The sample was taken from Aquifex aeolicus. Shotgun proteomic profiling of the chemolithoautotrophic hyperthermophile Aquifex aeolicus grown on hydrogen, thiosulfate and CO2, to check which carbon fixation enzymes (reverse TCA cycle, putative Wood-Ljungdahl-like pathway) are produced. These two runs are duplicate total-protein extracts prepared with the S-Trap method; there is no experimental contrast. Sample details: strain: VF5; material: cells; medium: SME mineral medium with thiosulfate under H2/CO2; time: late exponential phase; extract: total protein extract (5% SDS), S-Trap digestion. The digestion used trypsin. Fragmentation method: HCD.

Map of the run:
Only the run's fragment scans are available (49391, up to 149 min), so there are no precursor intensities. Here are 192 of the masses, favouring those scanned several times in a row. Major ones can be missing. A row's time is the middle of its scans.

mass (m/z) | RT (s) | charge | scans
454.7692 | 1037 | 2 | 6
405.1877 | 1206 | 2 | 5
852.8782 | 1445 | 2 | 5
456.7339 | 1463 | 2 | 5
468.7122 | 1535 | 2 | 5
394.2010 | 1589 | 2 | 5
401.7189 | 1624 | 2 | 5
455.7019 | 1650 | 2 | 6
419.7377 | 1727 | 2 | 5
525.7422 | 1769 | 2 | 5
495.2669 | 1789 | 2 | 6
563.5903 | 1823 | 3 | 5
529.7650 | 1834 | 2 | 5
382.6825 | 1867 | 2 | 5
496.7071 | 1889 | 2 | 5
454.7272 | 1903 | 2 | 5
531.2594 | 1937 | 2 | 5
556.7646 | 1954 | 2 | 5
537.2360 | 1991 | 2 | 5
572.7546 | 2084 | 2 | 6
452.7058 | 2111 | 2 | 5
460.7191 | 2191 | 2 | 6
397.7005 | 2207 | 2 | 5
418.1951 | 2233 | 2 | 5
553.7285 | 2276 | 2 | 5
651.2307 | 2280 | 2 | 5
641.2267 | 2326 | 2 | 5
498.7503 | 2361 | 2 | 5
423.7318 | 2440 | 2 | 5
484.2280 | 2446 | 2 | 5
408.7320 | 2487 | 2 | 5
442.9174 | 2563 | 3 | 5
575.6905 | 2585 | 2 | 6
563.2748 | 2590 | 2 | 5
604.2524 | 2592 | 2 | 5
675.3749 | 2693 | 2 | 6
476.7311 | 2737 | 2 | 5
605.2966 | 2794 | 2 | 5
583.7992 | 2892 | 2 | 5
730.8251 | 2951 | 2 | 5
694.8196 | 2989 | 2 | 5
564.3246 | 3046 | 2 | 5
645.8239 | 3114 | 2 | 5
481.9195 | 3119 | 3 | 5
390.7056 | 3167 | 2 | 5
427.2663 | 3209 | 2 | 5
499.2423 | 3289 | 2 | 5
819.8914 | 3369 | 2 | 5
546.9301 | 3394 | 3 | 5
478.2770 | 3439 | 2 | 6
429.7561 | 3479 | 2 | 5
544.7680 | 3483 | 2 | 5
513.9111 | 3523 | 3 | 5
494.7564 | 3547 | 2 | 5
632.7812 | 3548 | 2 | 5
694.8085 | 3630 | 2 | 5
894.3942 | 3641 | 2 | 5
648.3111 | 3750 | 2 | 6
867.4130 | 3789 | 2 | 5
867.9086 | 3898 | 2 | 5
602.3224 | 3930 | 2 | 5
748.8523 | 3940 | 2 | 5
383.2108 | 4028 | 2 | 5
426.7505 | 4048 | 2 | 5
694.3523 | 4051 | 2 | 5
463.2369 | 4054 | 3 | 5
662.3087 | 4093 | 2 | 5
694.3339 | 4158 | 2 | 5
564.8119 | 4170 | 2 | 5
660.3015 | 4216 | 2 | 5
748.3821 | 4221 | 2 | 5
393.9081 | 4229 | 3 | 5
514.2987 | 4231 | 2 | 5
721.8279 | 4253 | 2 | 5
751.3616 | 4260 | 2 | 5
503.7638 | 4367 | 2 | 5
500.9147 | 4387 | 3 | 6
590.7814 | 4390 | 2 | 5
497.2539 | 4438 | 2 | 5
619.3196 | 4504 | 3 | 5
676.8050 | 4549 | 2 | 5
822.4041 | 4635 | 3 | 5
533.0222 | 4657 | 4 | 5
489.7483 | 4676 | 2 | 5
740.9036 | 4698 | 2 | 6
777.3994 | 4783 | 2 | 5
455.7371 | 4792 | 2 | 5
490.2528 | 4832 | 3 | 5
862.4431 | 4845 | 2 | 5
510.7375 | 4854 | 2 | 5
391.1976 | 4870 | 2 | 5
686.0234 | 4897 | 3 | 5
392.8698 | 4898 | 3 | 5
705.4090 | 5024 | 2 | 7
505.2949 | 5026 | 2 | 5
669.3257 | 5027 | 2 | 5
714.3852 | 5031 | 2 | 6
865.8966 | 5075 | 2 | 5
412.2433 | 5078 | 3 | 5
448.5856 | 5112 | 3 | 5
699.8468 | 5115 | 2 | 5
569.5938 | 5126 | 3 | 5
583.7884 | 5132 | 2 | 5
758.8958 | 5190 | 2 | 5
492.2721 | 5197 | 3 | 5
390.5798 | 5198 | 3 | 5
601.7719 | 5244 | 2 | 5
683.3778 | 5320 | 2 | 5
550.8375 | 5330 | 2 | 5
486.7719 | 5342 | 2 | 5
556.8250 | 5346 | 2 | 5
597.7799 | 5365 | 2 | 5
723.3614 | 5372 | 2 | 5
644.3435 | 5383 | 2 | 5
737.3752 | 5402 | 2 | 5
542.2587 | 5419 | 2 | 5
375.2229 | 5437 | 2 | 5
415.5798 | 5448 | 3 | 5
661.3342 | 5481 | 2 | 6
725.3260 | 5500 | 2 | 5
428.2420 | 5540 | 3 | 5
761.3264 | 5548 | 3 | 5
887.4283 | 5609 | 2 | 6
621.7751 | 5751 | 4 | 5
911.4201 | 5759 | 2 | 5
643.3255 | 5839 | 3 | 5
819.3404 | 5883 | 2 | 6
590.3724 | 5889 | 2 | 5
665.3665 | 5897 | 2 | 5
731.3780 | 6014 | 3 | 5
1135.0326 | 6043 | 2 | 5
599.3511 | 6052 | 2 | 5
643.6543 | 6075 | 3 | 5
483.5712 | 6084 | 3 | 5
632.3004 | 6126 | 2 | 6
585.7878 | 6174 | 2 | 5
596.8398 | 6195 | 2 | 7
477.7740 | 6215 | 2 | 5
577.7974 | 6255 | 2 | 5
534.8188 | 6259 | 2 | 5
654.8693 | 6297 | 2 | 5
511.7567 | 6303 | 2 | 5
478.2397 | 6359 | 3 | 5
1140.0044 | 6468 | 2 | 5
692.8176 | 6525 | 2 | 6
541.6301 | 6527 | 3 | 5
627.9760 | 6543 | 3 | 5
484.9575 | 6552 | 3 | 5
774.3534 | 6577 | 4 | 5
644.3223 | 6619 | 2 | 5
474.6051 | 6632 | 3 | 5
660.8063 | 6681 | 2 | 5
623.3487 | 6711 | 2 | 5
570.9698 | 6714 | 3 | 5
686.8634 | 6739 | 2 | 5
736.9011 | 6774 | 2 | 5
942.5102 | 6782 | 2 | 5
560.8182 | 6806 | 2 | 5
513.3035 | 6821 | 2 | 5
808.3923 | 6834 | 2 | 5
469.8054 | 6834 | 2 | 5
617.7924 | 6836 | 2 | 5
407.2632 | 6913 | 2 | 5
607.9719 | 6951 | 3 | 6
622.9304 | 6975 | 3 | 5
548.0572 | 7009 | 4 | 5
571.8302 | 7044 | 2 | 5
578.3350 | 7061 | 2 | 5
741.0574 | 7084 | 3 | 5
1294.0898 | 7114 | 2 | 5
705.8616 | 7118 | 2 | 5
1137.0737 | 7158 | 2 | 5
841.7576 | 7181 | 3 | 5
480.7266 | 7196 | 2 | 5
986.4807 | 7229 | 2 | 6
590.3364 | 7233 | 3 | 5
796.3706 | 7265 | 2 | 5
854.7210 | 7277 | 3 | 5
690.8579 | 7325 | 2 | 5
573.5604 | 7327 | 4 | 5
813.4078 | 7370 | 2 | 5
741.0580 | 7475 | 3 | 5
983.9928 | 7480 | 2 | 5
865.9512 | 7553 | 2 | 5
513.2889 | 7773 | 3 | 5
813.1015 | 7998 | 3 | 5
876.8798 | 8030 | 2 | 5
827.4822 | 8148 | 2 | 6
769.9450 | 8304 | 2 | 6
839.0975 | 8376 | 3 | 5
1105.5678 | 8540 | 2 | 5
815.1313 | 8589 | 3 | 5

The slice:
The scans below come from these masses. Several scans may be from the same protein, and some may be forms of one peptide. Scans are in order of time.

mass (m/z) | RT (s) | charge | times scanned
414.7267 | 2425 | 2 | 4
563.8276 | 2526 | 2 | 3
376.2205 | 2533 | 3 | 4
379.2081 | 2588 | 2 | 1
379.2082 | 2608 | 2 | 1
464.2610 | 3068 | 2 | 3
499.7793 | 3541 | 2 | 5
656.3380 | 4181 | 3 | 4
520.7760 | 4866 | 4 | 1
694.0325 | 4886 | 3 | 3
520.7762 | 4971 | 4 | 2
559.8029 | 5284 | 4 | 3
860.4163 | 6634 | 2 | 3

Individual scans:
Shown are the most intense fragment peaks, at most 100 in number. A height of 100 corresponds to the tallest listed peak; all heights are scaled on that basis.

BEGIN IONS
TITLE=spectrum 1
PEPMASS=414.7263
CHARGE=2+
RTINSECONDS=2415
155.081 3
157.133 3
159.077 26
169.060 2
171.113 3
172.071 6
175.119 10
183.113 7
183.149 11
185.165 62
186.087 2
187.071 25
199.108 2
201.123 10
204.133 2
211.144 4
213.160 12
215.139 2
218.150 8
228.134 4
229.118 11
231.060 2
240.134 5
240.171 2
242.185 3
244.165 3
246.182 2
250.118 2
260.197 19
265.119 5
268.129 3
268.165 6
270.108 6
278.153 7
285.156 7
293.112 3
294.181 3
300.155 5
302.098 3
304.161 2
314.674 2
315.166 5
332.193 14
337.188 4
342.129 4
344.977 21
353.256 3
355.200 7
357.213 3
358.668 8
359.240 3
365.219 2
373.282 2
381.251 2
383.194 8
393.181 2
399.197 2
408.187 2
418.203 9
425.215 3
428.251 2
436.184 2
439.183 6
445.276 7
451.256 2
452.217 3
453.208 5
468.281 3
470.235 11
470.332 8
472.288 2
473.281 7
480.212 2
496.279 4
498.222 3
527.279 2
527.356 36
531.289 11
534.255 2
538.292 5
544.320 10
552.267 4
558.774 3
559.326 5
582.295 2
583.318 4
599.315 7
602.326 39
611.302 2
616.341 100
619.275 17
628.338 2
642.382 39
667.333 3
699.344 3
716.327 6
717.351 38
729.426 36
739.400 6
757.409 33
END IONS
Peaks accounted for: 260.197 (y2 +LK), 373.282 (y3 +I), 470.332 (y4 +P), 527.356 (y5 +G), 642.382 (y6 +D), 757.409 (y7 +D), 187.071 (b2 +AD), 302.098 (b3 +D), 242.185 (y2-18), 739.400 (y7-18), 169.060 (b2-18), 159.077 (a2), 268.165 (internal GPI), 270.108 (internal DGP), 381.251 (internal GPIL), 383.194 (internal DGPI)
Match: ADDGPILK
Conf.: very high
Source protein: Large ribosomal subunit protein uL22 (rplV, O66436)

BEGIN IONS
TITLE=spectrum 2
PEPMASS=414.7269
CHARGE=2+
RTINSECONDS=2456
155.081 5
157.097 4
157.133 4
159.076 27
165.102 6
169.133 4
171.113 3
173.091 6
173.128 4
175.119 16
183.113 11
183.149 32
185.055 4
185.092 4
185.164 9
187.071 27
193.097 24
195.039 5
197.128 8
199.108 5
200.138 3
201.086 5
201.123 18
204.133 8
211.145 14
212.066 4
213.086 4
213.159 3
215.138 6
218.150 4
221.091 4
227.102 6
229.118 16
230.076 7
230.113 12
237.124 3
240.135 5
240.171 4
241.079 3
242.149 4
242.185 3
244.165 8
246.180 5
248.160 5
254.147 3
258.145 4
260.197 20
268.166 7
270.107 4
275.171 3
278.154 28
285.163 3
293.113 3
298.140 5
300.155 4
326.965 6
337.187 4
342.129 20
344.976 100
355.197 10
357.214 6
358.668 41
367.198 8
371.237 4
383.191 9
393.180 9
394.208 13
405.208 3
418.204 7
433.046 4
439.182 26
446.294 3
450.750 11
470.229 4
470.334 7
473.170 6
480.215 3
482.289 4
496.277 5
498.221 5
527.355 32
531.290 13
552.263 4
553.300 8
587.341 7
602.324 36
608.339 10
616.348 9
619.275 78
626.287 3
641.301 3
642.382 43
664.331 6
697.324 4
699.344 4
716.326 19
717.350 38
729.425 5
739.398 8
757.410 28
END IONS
Same precursor as scan 1. The peaks in common include that scan's b2, y2, y4, y5, y6 and y7.
Peaks accounted for: 260.197 (y2 +LK), 470.334 (y4 +PI), 527.355 (y5 +G), 642.382 (y6 +D), 757.410 (y7 +D), 187.071 (b2 +AD), 242.185 (y2-18), 739.398 (y7-18), 664.331 (b7-18), 159.076 (a2)
Match: ADDGPILK
Conf.: very high
Source protein: Large ribosomal subunit protein uL22 (rplV, O66436)

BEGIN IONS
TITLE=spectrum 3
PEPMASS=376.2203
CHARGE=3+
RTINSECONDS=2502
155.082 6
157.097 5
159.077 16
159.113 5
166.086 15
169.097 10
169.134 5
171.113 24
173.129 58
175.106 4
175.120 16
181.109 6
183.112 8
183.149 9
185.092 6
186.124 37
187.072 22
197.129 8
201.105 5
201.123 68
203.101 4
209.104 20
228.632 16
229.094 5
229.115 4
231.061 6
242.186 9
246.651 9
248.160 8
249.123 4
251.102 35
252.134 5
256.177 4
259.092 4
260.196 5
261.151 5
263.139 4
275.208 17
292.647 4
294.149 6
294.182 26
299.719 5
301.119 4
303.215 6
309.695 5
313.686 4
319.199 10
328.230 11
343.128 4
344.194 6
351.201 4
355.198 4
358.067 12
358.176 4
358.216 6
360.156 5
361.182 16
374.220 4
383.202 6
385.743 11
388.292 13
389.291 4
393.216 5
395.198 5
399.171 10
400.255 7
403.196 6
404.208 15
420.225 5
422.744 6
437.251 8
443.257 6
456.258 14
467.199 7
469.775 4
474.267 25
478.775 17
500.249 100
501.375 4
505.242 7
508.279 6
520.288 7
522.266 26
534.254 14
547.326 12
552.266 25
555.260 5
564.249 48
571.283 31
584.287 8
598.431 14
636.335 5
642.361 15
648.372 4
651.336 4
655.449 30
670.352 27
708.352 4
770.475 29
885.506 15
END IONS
Peaks accounted for: 275.208 (y2 +KK), 388.292 (y3 +L), 501.375 (y4 +I), 598.431 (y5 +P), 299.719 (y5^2+), 655.449 (y6 +G), 328.230 (y6^2+), 770.475 (y7 +D), 385.743 (y7^2+), 885.506 (y8 +D), 443.257 (y8^2+), 478.775 (y9^2+ +A), 171.113 (b2 +AV)
Match: AVADDGPILKK
Conf.: very high
Source protein: Large ribosomal subunit protein uL22 (rplV, O66436)

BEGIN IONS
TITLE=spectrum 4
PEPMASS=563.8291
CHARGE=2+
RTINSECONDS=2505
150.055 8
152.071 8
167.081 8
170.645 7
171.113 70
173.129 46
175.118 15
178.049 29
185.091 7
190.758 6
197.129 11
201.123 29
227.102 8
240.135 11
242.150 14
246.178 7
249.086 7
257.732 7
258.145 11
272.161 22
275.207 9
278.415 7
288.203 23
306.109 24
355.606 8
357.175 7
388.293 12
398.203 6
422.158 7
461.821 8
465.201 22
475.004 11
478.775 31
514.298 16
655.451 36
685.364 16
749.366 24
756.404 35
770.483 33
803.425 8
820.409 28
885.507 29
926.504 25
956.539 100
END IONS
Same neutral mass as scan 3, at another charge and at about the same time. The peaks in common include scan 3's b2, y2, y3, y6, y7, y8 and y9^2+.
Peaks accounted for: 275.207 (y2 +KK), 388.293 (y3 +L), 655.451 (y6 +GPI), 770.483 (y7 +D), 885.507 (y8 +D), 956.539 (y9 +A), 478.775 (y9^2+), 171.113 (b2 +AV), 242.150 (b3 +A), 357.175 (b4 +D)
Match: AVADDGPILKK
Conf.: very high
Source protein: Large ribosomal subunit protein uL22 (rplV, O66436)

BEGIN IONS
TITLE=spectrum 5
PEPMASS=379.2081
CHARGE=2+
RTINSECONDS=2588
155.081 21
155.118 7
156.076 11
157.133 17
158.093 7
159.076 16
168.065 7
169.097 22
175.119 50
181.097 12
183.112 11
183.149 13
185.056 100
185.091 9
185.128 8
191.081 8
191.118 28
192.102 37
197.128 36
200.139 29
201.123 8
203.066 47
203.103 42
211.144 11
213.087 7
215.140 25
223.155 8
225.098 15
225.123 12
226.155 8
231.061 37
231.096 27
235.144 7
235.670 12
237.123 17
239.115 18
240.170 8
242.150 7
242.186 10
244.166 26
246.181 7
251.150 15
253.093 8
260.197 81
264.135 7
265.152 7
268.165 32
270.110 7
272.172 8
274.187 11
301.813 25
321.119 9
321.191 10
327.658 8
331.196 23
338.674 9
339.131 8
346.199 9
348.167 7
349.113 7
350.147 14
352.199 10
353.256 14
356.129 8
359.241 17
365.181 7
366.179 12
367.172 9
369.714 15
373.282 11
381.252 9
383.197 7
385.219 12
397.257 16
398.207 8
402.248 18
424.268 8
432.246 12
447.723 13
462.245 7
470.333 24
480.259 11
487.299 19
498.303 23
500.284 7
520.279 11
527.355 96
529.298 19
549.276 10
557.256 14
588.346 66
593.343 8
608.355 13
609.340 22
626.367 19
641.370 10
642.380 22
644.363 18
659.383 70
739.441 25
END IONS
Compared with scan 1, this peptide measures about 71.04 Da lighter. The peaks in common include that scan's y2, y3, y4, y5 and y6. Moved by the same mass: scan 1's b3 to 231.061 (b2 here).
Peaks accounted for: 260.197 (y2 +LK), 373.282 (y3 +I), 470.333 (y4 +P), 235.670 (y4^2+), 527.355 (y5 +G), 642.380 (y6 +D), 231.061 (b2 +DD), 242.186 (y2-18), 203.066 (a2)
Match: DDGPILK
Conf.: high
Source protein: Large ribosomal subunit protein uL22 (rplV, O66436)

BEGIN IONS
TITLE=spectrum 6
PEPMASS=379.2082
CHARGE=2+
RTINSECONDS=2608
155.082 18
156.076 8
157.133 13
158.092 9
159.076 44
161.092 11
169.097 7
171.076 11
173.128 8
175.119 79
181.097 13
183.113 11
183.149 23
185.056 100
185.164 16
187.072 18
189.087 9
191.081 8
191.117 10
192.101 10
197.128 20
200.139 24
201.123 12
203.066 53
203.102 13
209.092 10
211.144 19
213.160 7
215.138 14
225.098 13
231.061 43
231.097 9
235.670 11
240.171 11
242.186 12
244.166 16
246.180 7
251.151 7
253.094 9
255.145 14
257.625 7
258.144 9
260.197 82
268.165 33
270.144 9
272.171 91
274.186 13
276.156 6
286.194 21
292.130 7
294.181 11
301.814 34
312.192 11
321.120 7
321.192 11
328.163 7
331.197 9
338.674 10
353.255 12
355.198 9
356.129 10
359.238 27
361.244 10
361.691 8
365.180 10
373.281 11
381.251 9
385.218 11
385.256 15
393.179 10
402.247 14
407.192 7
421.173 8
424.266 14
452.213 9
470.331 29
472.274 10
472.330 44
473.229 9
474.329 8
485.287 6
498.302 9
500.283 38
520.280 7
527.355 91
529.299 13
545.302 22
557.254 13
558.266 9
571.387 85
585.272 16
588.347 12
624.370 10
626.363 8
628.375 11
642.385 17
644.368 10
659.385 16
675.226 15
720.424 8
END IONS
The same precursor as scan 5 and at about the same time. The peaks in common include that scan's b2, y2, y3, y4, y4^2+, y5 and y6.
Peaks accounted for: 260.197 (y2 +LK), 373.281 (y3 +I), 470.331 (y4 +P), 235.670 (y4^2+), 527.355 (y5 +G), 642.385 (y6 +D), 231.061 (b2 +DD), 242.186 (y2-18), 624.370 (y6-18), 203.066 (a2)
Match: DDGPILK
Conf.: high
Source protein: Large ribosomal subunit protein uL22 (rplV, O66436)

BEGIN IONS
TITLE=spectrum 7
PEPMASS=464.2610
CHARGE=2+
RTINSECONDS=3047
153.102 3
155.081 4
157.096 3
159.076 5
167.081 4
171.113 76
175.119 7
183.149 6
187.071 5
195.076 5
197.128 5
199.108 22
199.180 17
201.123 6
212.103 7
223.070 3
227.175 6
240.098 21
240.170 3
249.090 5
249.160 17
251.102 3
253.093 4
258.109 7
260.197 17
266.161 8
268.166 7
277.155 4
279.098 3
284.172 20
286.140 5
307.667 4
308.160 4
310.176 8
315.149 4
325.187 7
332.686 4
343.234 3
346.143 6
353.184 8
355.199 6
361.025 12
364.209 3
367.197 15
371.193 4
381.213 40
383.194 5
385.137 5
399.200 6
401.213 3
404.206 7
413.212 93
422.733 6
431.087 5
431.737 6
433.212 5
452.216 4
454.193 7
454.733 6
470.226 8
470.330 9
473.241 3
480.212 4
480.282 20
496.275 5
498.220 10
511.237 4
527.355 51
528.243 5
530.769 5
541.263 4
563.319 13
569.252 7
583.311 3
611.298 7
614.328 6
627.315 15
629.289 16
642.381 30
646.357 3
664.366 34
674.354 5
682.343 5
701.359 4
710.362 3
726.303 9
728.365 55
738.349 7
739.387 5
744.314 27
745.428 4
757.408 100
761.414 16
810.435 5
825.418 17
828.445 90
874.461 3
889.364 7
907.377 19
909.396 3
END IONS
Compared with scan 2, the neutral mass is about 99.07 Da heavier. Shared peaks include that scan's y2, y4, y5, y6 and y7. Shifted by that mass: that scan's b2 to 286.140 (b3 here).
Peaks accounted for: 260.197 (y2 +LK), 470.330 (y4 +PI), 527.355 (y5 +G), 642.381 (y6 +D), 757.408 (y7 +D), 828.445 (y8 +A), 171.113 (b2 +VA), 286.140 (b3 +D), 810.435 (y8-18), 153.102 (b2-18), 268.166 (internal GPI), 383.194 (internal DGPI), 385.137 (internal DDGP)
Match: VADDGPILK
Conf.: very high
Source protein: Large ribosomal subunit protein uL22 (rplV, O66436)

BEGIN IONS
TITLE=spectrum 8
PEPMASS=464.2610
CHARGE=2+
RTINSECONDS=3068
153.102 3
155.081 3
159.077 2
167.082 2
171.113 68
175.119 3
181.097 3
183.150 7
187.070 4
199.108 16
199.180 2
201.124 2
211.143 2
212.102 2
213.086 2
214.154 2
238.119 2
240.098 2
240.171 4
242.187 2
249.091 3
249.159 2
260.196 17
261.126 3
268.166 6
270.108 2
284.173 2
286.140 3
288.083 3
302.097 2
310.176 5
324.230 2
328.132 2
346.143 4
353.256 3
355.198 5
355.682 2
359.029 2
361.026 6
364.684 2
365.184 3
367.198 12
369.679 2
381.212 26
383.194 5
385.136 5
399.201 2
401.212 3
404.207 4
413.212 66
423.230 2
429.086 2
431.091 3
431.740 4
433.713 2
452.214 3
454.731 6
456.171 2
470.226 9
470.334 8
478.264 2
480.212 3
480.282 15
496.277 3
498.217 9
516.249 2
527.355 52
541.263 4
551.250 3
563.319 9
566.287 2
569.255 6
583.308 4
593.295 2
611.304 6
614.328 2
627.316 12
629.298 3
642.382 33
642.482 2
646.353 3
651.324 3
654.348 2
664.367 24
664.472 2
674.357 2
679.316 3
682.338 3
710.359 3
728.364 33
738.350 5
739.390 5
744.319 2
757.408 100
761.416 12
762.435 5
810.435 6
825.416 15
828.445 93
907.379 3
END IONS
Same precursor as scan 7 and at about the same time. The peaks in common include scan 7's b2, b3, y2, y4, y5, y6, y7 and y8.
Peaks accounted for: 260.196 (y2 +LK), 470.334 (y4 +PI), 527.355 (y5 +G), 642.382 (y6 +D), 757.408 (y7 +D), 828.445 (y8 +A), 171.113 (b2 +VA), 286.140 (b3 +D), 242.187 (y2-18), 810.435 (y8-18), 153.102 (b2-18), 155.081 (internal GP), 159.077 (internal AD-28), 183.150 (internal PI-28), 187.070 (internal AD), 211.143 (internal PI), 268.166 (internal GPI), 270.108 (internal DGP), 288.083 (internal DDG), 302.097 (internal ADD), 324.230 (internal PIL), 383.194 (internal DGPI), 385.136 (internal DDGP)
Match: VADDGPILK
Conf.: very high
Source protein: Large ribosomal subunit protein uL22 (rplV, O66436)

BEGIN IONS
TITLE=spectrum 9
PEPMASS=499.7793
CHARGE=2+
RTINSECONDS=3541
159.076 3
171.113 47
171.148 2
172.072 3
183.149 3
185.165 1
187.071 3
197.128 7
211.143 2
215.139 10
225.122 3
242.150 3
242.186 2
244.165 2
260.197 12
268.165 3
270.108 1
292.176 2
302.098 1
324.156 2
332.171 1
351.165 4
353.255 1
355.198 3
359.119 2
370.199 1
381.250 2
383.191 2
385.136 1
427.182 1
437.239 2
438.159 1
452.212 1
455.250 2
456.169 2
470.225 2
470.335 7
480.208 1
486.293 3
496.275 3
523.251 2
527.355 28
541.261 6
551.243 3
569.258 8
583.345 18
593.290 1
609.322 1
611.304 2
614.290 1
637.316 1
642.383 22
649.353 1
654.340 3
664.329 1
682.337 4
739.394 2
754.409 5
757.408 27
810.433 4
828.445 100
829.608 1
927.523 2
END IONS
Compared with scan 7, this peptide measures about 71.04 Da heavier. Shared peaks include scan 7's y2, y4, y5, y6, y7 and y8. Shifted by that mass: that scan's b2 to 242.150 (b3 here).
Peaks accounted for: 260.197 (y2 +LK), 470.335 (y4 +PI), 527.355 (y5 +G), 642.383 (y6 +D), 757.408 (y7 +D), 828.445 (y8 +A), 927.523 (y9 +V), 171.113 (b2 +AV), 242.150 (b3 +A), 242.186 (y2-18), 739.394 (y7-18), 370.199 (y7-18^2+), 810.433 (y8-18), 159.076 (internal AD-28), 183.149 (internal PI-28), 187.071 (internal AD), 211.143 (internal PI), 268.165 (internal GPI), 270.108 (internal DGP), 302.098 (internal ADD), 359.119 (internal ADDG), 381.250 (internal GPIL), 383.191 (internal DGPI), 385.136 (internal DDGP)
Match: AVADDGPILK
Conf.: very high
Source protein: Large ribosomal subunit protein uL22 (rplV, O66436)

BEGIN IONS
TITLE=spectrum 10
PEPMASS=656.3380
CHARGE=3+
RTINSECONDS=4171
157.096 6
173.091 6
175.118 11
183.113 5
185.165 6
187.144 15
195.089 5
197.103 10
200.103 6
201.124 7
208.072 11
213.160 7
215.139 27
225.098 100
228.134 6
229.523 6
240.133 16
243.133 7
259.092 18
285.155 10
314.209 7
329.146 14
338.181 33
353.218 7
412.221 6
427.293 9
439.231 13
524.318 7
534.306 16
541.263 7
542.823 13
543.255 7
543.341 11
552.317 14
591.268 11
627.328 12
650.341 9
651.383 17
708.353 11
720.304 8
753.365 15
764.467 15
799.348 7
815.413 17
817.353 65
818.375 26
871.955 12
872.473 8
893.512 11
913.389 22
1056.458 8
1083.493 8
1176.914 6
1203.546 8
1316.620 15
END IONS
Peaks accounted for: 591.268 (y5), 720.304 (y6 +E), 817.353 (y7 +P), 1203.546 (y10 +EEK), 1316.620 (y11 +L), 708.353 (y12^2+ +V), 815.413 (y14^2+ +TI), 871.955 (y15^2+ +I), 627.328 (y16^3+ +H), 225.098 (b2 +SH), 338.181 (b3 +I), 439.231 (b4 +T), 552.317 (b5 +I), 651.383 (b6 +V), 764.467 (b7 +L), 893.512 (b8 +E), 259.092 (y2-18), 799.348 (y7-18), 534.306 (b5-18), 197.103 (a2), 524.318 (a5), 650.341 (parent-18^3+), 185.165 (internal IV-28), 187.144 (internal IT-28), 213.160 (internal IV), 215.139 (internal IT), 243.133 (internal LE), 314.209 (internal TIV), 412.221 (internal KPEG), 427.293 (internal ITIV), 541.263 (internal PEGKE)
Match: SHITIVLEEKPEGKEEE
Conf.: very high
Source protein: Large ribosomal subunit protein uL22 (rplV, O66436)

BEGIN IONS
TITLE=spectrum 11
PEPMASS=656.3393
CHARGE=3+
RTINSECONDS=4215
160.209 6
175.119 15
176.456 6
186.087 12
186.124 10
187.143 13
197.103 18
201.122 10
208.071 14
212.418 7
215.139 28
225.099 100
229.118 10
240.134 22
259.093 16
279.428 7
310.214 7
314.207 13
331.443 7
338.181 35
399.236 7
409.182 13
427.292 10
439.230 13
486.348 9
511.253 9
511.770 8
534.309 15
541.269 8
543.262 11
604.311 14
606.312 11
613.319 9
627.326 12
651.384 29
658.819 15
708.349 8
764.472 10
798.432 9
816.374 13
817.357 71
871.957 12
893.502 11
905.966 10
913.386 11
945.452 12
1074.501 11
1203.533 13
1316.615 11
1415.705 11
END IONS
The same precursor as scan 10. Shared peaks include that scan's b7, b8, y7, y10, y11, y12^2+, y15^2+ and y16^3+.
Peaks accounted for: 817.357 (y7), 409.182 (y7^2+), 945.452 (y8 +K), 1074.501 (y9 +E), 1203.533 (y10 +E), 1316.615 (y11 +L), 658.819 (y11^2+), 1415.705 (y12 +V), 708.349 (y12^2+), 871.957 (y15^2+ +ITI), 627.326 (y16^3+ +H), 225.099 (b2 +SH), 338.181 (b3 +I), 439.230 (b4 +T), 651.384 (b6 +IV), 764.472 (b7 +L), 893.502 (b8 +E), 511.770 (b9^2+ +E), 259.093 (y2-18), 534.309 (b5-18), 197.103 (a2), 186.124 (internal GK), 187.143 (internal IT-28), 215.139 (internal IT), 314.207 (internal TIV), 427.292 (internal ITIV)
Match: SHITIVLEEKPEGKEEE
Conf.: very high
Source protein: Large ribosomal subunit protein uL22 (rplV, O66436)

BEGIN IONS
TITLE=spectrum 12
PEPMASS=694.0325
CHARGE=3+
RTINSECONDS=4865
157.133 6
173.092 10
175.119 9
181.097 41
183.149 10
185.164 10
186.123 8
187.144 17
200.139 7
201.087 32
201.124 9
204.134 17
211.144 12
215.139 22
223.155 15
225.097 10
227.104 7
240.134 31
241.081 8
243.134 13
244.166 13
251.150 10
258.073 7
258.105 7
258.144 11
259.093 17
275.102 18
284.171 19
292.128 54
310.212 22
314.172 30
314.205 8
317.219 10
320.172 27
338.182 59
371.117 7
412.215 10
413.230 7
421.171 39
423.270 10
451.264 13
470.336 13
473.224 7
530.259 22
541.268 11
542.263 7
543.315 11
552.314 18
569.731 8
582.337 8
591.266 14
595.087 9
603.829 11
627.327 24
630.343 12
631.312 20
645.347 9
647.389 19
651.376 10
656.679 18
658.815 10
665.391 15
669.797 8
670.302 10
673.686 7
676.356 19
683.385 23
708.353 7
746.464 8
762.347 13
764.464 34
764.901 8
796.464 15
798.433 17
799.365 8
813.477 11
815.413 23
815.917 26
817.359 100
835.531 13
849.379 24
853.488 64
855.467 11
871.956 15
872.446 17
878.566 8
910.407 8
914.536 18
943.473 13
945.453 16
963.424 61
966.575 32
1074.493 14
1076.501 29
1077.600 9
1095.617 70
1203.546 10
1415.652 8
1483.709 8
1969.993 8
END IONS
Against scan 11, this peptide measures about 113.08 Da heavier. Shared peaks include that scan's y7, y8, y9, y10, y11^2+, y12^2+, y15^2+ and y16^3+. Moved by the same mass: scan 11's b2 to 338.182 (b3 here), b3 to 451.264 (b4 here), b4 to 552.314 (b5 here), b6 to 764.464 (b7 here).
Peaks accounted for: 591.266 (y5), 817.359 (y7 +PE), 945.453 (y8 +K), 473.224 (y8^2+), 1074.493 (y9 +E), 1203.546 (y10 +E), 658.815 (y11^2+ +L), 708.353 (y12^2+ +V), 764.901 (y13^2+ +I), 815.413 (y14^2+ +T), 871.956 (y15^2+ +I), 627.327 (y16^3+ +H), 201.124 (b2 +LS), 338.182 (b3 +H), 451.264 (b4 +I), 552.314 (b5 +T), 665.391 (b6 +I), 764.464 (b7 +V), 259.093 (y2-18), 320.172 (b3-18), 647.389 (b6-18), 746.464 (b7-18), 423.270 (a4), 314.205 (internal TIV), 670.302 (internal PEGKEE), 815.917 (y14^2+ iso1)
Match: LSHITIVLEEKPEGKEEE
Conf.: very high
Source protein: Large ribosomal subunit protein uL22 (rplV, O66436)

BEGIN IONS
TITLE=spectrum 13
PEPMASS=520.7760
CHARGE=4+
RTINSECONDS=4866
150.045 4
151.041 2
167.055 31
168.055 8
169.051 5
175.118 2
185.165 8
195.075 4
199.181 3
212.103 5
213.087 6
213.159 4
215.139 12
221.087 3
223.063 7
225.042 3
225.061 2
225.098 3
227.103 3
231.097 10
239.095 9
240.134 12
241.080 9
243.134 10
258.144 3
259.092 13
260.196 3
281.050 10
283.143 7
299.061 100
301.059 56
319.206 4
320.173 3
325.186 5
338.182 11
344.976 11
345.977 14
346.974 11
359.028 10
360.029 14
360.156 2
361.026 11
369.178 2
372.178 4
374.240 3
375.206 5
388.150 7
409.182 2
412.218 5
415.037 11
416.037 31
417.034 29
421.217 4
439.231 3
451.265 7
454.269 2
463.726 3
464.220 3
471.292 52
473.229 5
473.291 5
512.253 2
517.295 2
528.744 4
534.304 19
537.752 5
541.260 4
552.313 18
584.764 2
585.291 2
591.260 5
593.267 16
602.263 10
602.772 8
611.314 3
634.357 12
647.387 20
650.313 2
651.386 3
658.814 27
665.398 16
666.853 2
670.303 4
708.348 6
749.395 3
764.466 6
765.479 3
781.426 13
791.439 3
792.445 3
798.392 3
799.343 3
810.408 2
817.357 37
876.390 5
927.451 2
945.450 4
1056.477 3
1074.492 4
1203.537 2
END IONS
Same neutral mass as scan 12, in a different charge state and at about the same time. Recurring here: scan 12's y5, y7, y8, y8^2+, y9, y10, y11^2+ and y12^2+.
Peaks accounted for: 591.260 (y5), 817.357 (y7 +PE), 409.182 (y7^2+), 945.450 (y8 +K), 473.229 (y8^2+), 1074.492 (y9 +E), 537.752 (y9^2+), 1203.537 (y10 +E), 658.814 (y11^2+ +L), 708.348 (y12^2+ +V), 338.182 (b3 +LSH), 451.265 (b4 +I), 552.313 (b5 +T), 665.398 (b6 +I), 764.466 (b7 +V), 454.269 (b12^3+), 259.092 (y2-18), 799.343 (y7-18), 464.220 (y8-18^2+), 1056.477 (y9-18), 528.744 (y9-18^2+), 593.267 (y10-18^2+), 320.173 (b3-18), 534.304 (b5-18), 647.387 (b6-18), 372.178 (internal LEE), 412.218 (internal KPEG), 439.231 (internal SHIT), 541.260 (internal PEGKE), 670.303 (internal PEGKEE)
Match: LSHITIVLEEKPEGKEEE
Conf.: very high
Source protein: Large ribosomal subunit protein uL22 (rplV, O66436)

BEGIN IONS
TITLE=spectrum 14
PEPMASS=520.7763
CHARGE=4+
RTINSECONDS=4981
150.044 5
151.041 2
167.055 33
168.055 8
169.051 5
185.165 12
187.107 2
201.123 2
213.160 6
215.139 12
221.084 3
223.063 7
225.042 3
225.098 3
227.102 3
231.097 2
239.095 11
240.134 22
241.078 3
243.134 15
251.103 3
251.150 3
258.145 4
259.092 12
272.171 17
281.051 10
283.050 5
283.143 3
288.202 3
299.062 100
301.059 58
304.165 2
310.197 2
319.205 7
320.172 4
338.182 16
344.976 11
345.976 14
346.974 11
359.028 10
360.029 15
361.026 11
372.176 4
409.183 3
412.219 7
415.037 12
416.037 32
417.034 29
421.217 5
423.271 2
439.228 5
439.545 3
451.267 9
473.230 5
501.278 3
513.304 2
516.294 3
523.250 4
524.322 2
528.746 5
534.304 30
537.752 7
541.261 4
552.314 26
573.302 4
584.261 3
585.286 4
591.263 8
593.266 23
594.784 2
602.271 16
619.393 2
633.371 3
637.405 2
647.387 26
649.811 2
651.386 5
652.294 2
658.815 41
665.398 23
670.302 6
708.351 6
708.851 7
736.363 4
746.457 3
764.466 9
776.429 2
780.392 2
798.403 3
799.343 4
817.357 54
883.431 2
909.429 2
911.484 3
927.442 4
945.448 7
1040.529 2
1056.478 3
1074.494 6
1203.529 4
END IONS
Same neutral mass as scan 12, in a different charge state, but 2 min later. Recurring here: scan 12's y5, y7, y8, y8^2+, y9, y10, y11^2+ and y12^2+.
Peaks accounted for: 591.263 (y5), 817.357 (y7 +PE), 409.183 (y7^2+), 945.448 (y8 +K), 473.230 (y8^2+), 1074.494 (y9 +E), 537.752 (y9^2+), 1203.529 (y10 +E), 602.271 (y10^2+), 658.815 (y11^2+ +L), 439.545 (y11^3+), 708.351 (y12^2+ +V), 201.123 (b2 +LS), 338.182 (b3 +H), 451.267 (b4 +I), 552.314 (b5 +T), 665.398 (b6 +I), 764.466 (b7 +V), 259.092 (y2-18), 799.343 (y7-18), 927.442 (y8-18), 1056.478 (y9-18), 528.746 (y9-18^2+), 593.266 (y10-18^2+), 649.811 (y11-18^2+), 320.172 (b3-18), 534.304 (b5-18), 647.387 (b6-18), 746.457 (b7-18), 423.271 (a4), 524.322 (a5), 637.405 (a6), 372.176 (internal LEE), 412.219 (internal KPEG), 439.228 (internal SHIT), 541.261 (internal PEGKE), 670.302 (internal PEGKEE), 708.851 (y12^2+ iso1)
Match: LSHITIVLEEKPEGKEEE
Conf.: very high
Source protein: Large ribosomal subunit protein uL22 (rplV, O66436)

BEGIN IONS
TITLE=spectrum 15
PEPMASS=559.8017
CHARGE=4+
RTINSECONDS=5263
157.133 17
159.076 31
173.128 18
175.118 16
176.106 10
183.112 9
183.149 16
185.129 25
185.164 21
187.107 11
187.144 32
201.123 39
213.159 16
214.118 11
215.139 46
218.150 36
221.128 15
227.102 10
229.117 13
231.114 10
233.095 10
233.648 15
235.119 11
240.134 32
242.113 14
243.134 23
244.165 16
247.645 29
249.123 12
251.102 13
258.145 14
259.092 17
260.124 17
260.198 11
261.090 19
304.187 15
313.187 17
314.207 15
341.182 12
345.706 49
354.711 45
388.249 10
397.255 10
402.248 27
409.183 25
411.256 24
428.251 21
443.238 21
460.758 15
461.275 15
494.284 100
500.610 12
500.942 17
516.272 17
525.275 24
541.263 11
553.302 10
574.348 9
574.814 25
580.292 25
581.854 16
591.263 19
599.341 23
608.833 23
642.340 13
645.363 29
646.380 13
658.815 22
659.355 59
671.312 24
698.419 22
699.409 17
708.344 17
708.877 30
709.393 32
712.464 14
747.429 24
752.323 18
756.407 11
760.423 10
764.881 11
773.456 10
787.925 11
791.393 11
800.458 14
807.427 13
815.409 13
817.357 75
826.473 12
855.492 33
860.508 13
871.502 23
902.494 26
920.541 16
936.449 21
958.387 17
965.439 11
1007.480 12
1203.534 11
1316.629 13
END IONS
Against scan 14, the neutral mass is about 156.10 Da heavier. The peaks in common include that scan's y5, y7, y7^2+, y10, y11^2+ and y12^2+. Moved by the same mass: that scan's b3 to 494.284 (b4 here).
Peaks accounted for: 591.263 (y5), 817.357 (y7 +PE), 409.183 (y7^2+), 1203.534 (y10 +EEK), 1316.629 (y11 +L), 658.815 (y11^2+), 708.344 (y12^2+ +V), 764.881 (y13^2+ +I), 815.409 (y14^2+ +T), 494.284 (b4), 247.645 (b4^2+), 304.187 (b5^2+ +I), 354.711 (b6^2+ +T), 411.256 (b7^2+ +I), 581.854 (b10^2+ +VLE), 646.380 (b11^2+ +E), 259.092 (y2-18), 345.706 (b6-18^2+), 402.248 (b7-18^2+), 314.207 (internal TIV), 541.263 (internal PEGKE)
Match: RLSHITIVLEEKPEGKEEE
Conf.: very high
Source protein: Large ribosomal subunit protein uL22 (rplV, O66436)

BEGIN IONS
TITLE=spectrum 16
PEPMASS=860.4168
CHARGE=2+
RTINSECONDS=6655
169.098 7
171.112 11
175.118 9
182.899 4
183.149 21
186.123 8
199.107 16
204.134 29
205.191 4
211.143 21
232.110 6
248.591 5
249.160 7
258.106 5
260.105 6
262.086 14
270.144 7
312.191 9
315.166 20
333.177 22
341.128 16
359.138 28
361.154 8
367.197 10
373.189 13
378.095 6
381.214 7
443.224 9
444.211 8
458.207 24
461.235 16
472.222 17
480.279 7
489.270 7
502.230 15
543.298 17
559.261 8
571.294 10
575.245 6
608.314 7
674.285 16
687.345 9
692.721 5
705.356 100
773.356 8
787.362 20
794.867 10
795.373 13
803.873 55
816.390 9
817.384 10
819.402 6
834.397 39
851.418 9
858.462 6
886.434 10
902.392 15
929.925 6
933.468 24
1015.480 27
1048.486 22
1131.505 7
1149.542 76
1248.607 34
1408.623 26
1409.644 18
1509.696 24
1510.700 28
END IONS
Peaks accounted for: -
Match: not identified

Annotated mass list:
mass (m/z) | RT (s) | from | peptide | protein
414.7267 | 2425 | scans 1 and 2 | ADDGPILK | rplV
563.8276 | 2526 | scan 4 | AVADDGPILKK | rplV
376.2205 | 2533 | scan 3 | AVADDGPILKK | rplV
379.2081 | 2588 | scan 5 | DDGPILK | rplV
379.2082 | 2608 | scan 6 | DDGPILK | rplV
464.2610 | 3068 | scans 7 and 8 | VADDGPILK | rplV
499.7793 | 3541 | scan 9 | AVADDGPILK | rplV
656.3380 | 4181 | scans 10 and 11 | SHITIVLEEKPEGKEEE | rplV
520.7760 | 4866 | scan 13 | LSHITIVLEEKPEGKEEE | rplV
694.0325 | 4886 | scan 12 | LSHITIVLEEKPEGKEEE | rplV
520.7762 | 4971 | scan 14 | LSHITIVLEEKPEGKEEE | rplV
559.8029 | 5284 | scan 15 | RLSHITIVLEEKPEGKEEE | rplV
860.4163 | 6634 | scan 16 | no label | -

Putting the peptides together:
- Scans 1, 2, 3, 4, 5, 6, 7, 8, 9, 10, 11, 12, 13, 14 and 15: 8 peptides of Large ribosomal subunit protein uL22 (rplV, O66436). These scans cover residues 90-100 and 115-133 of its 133 residues.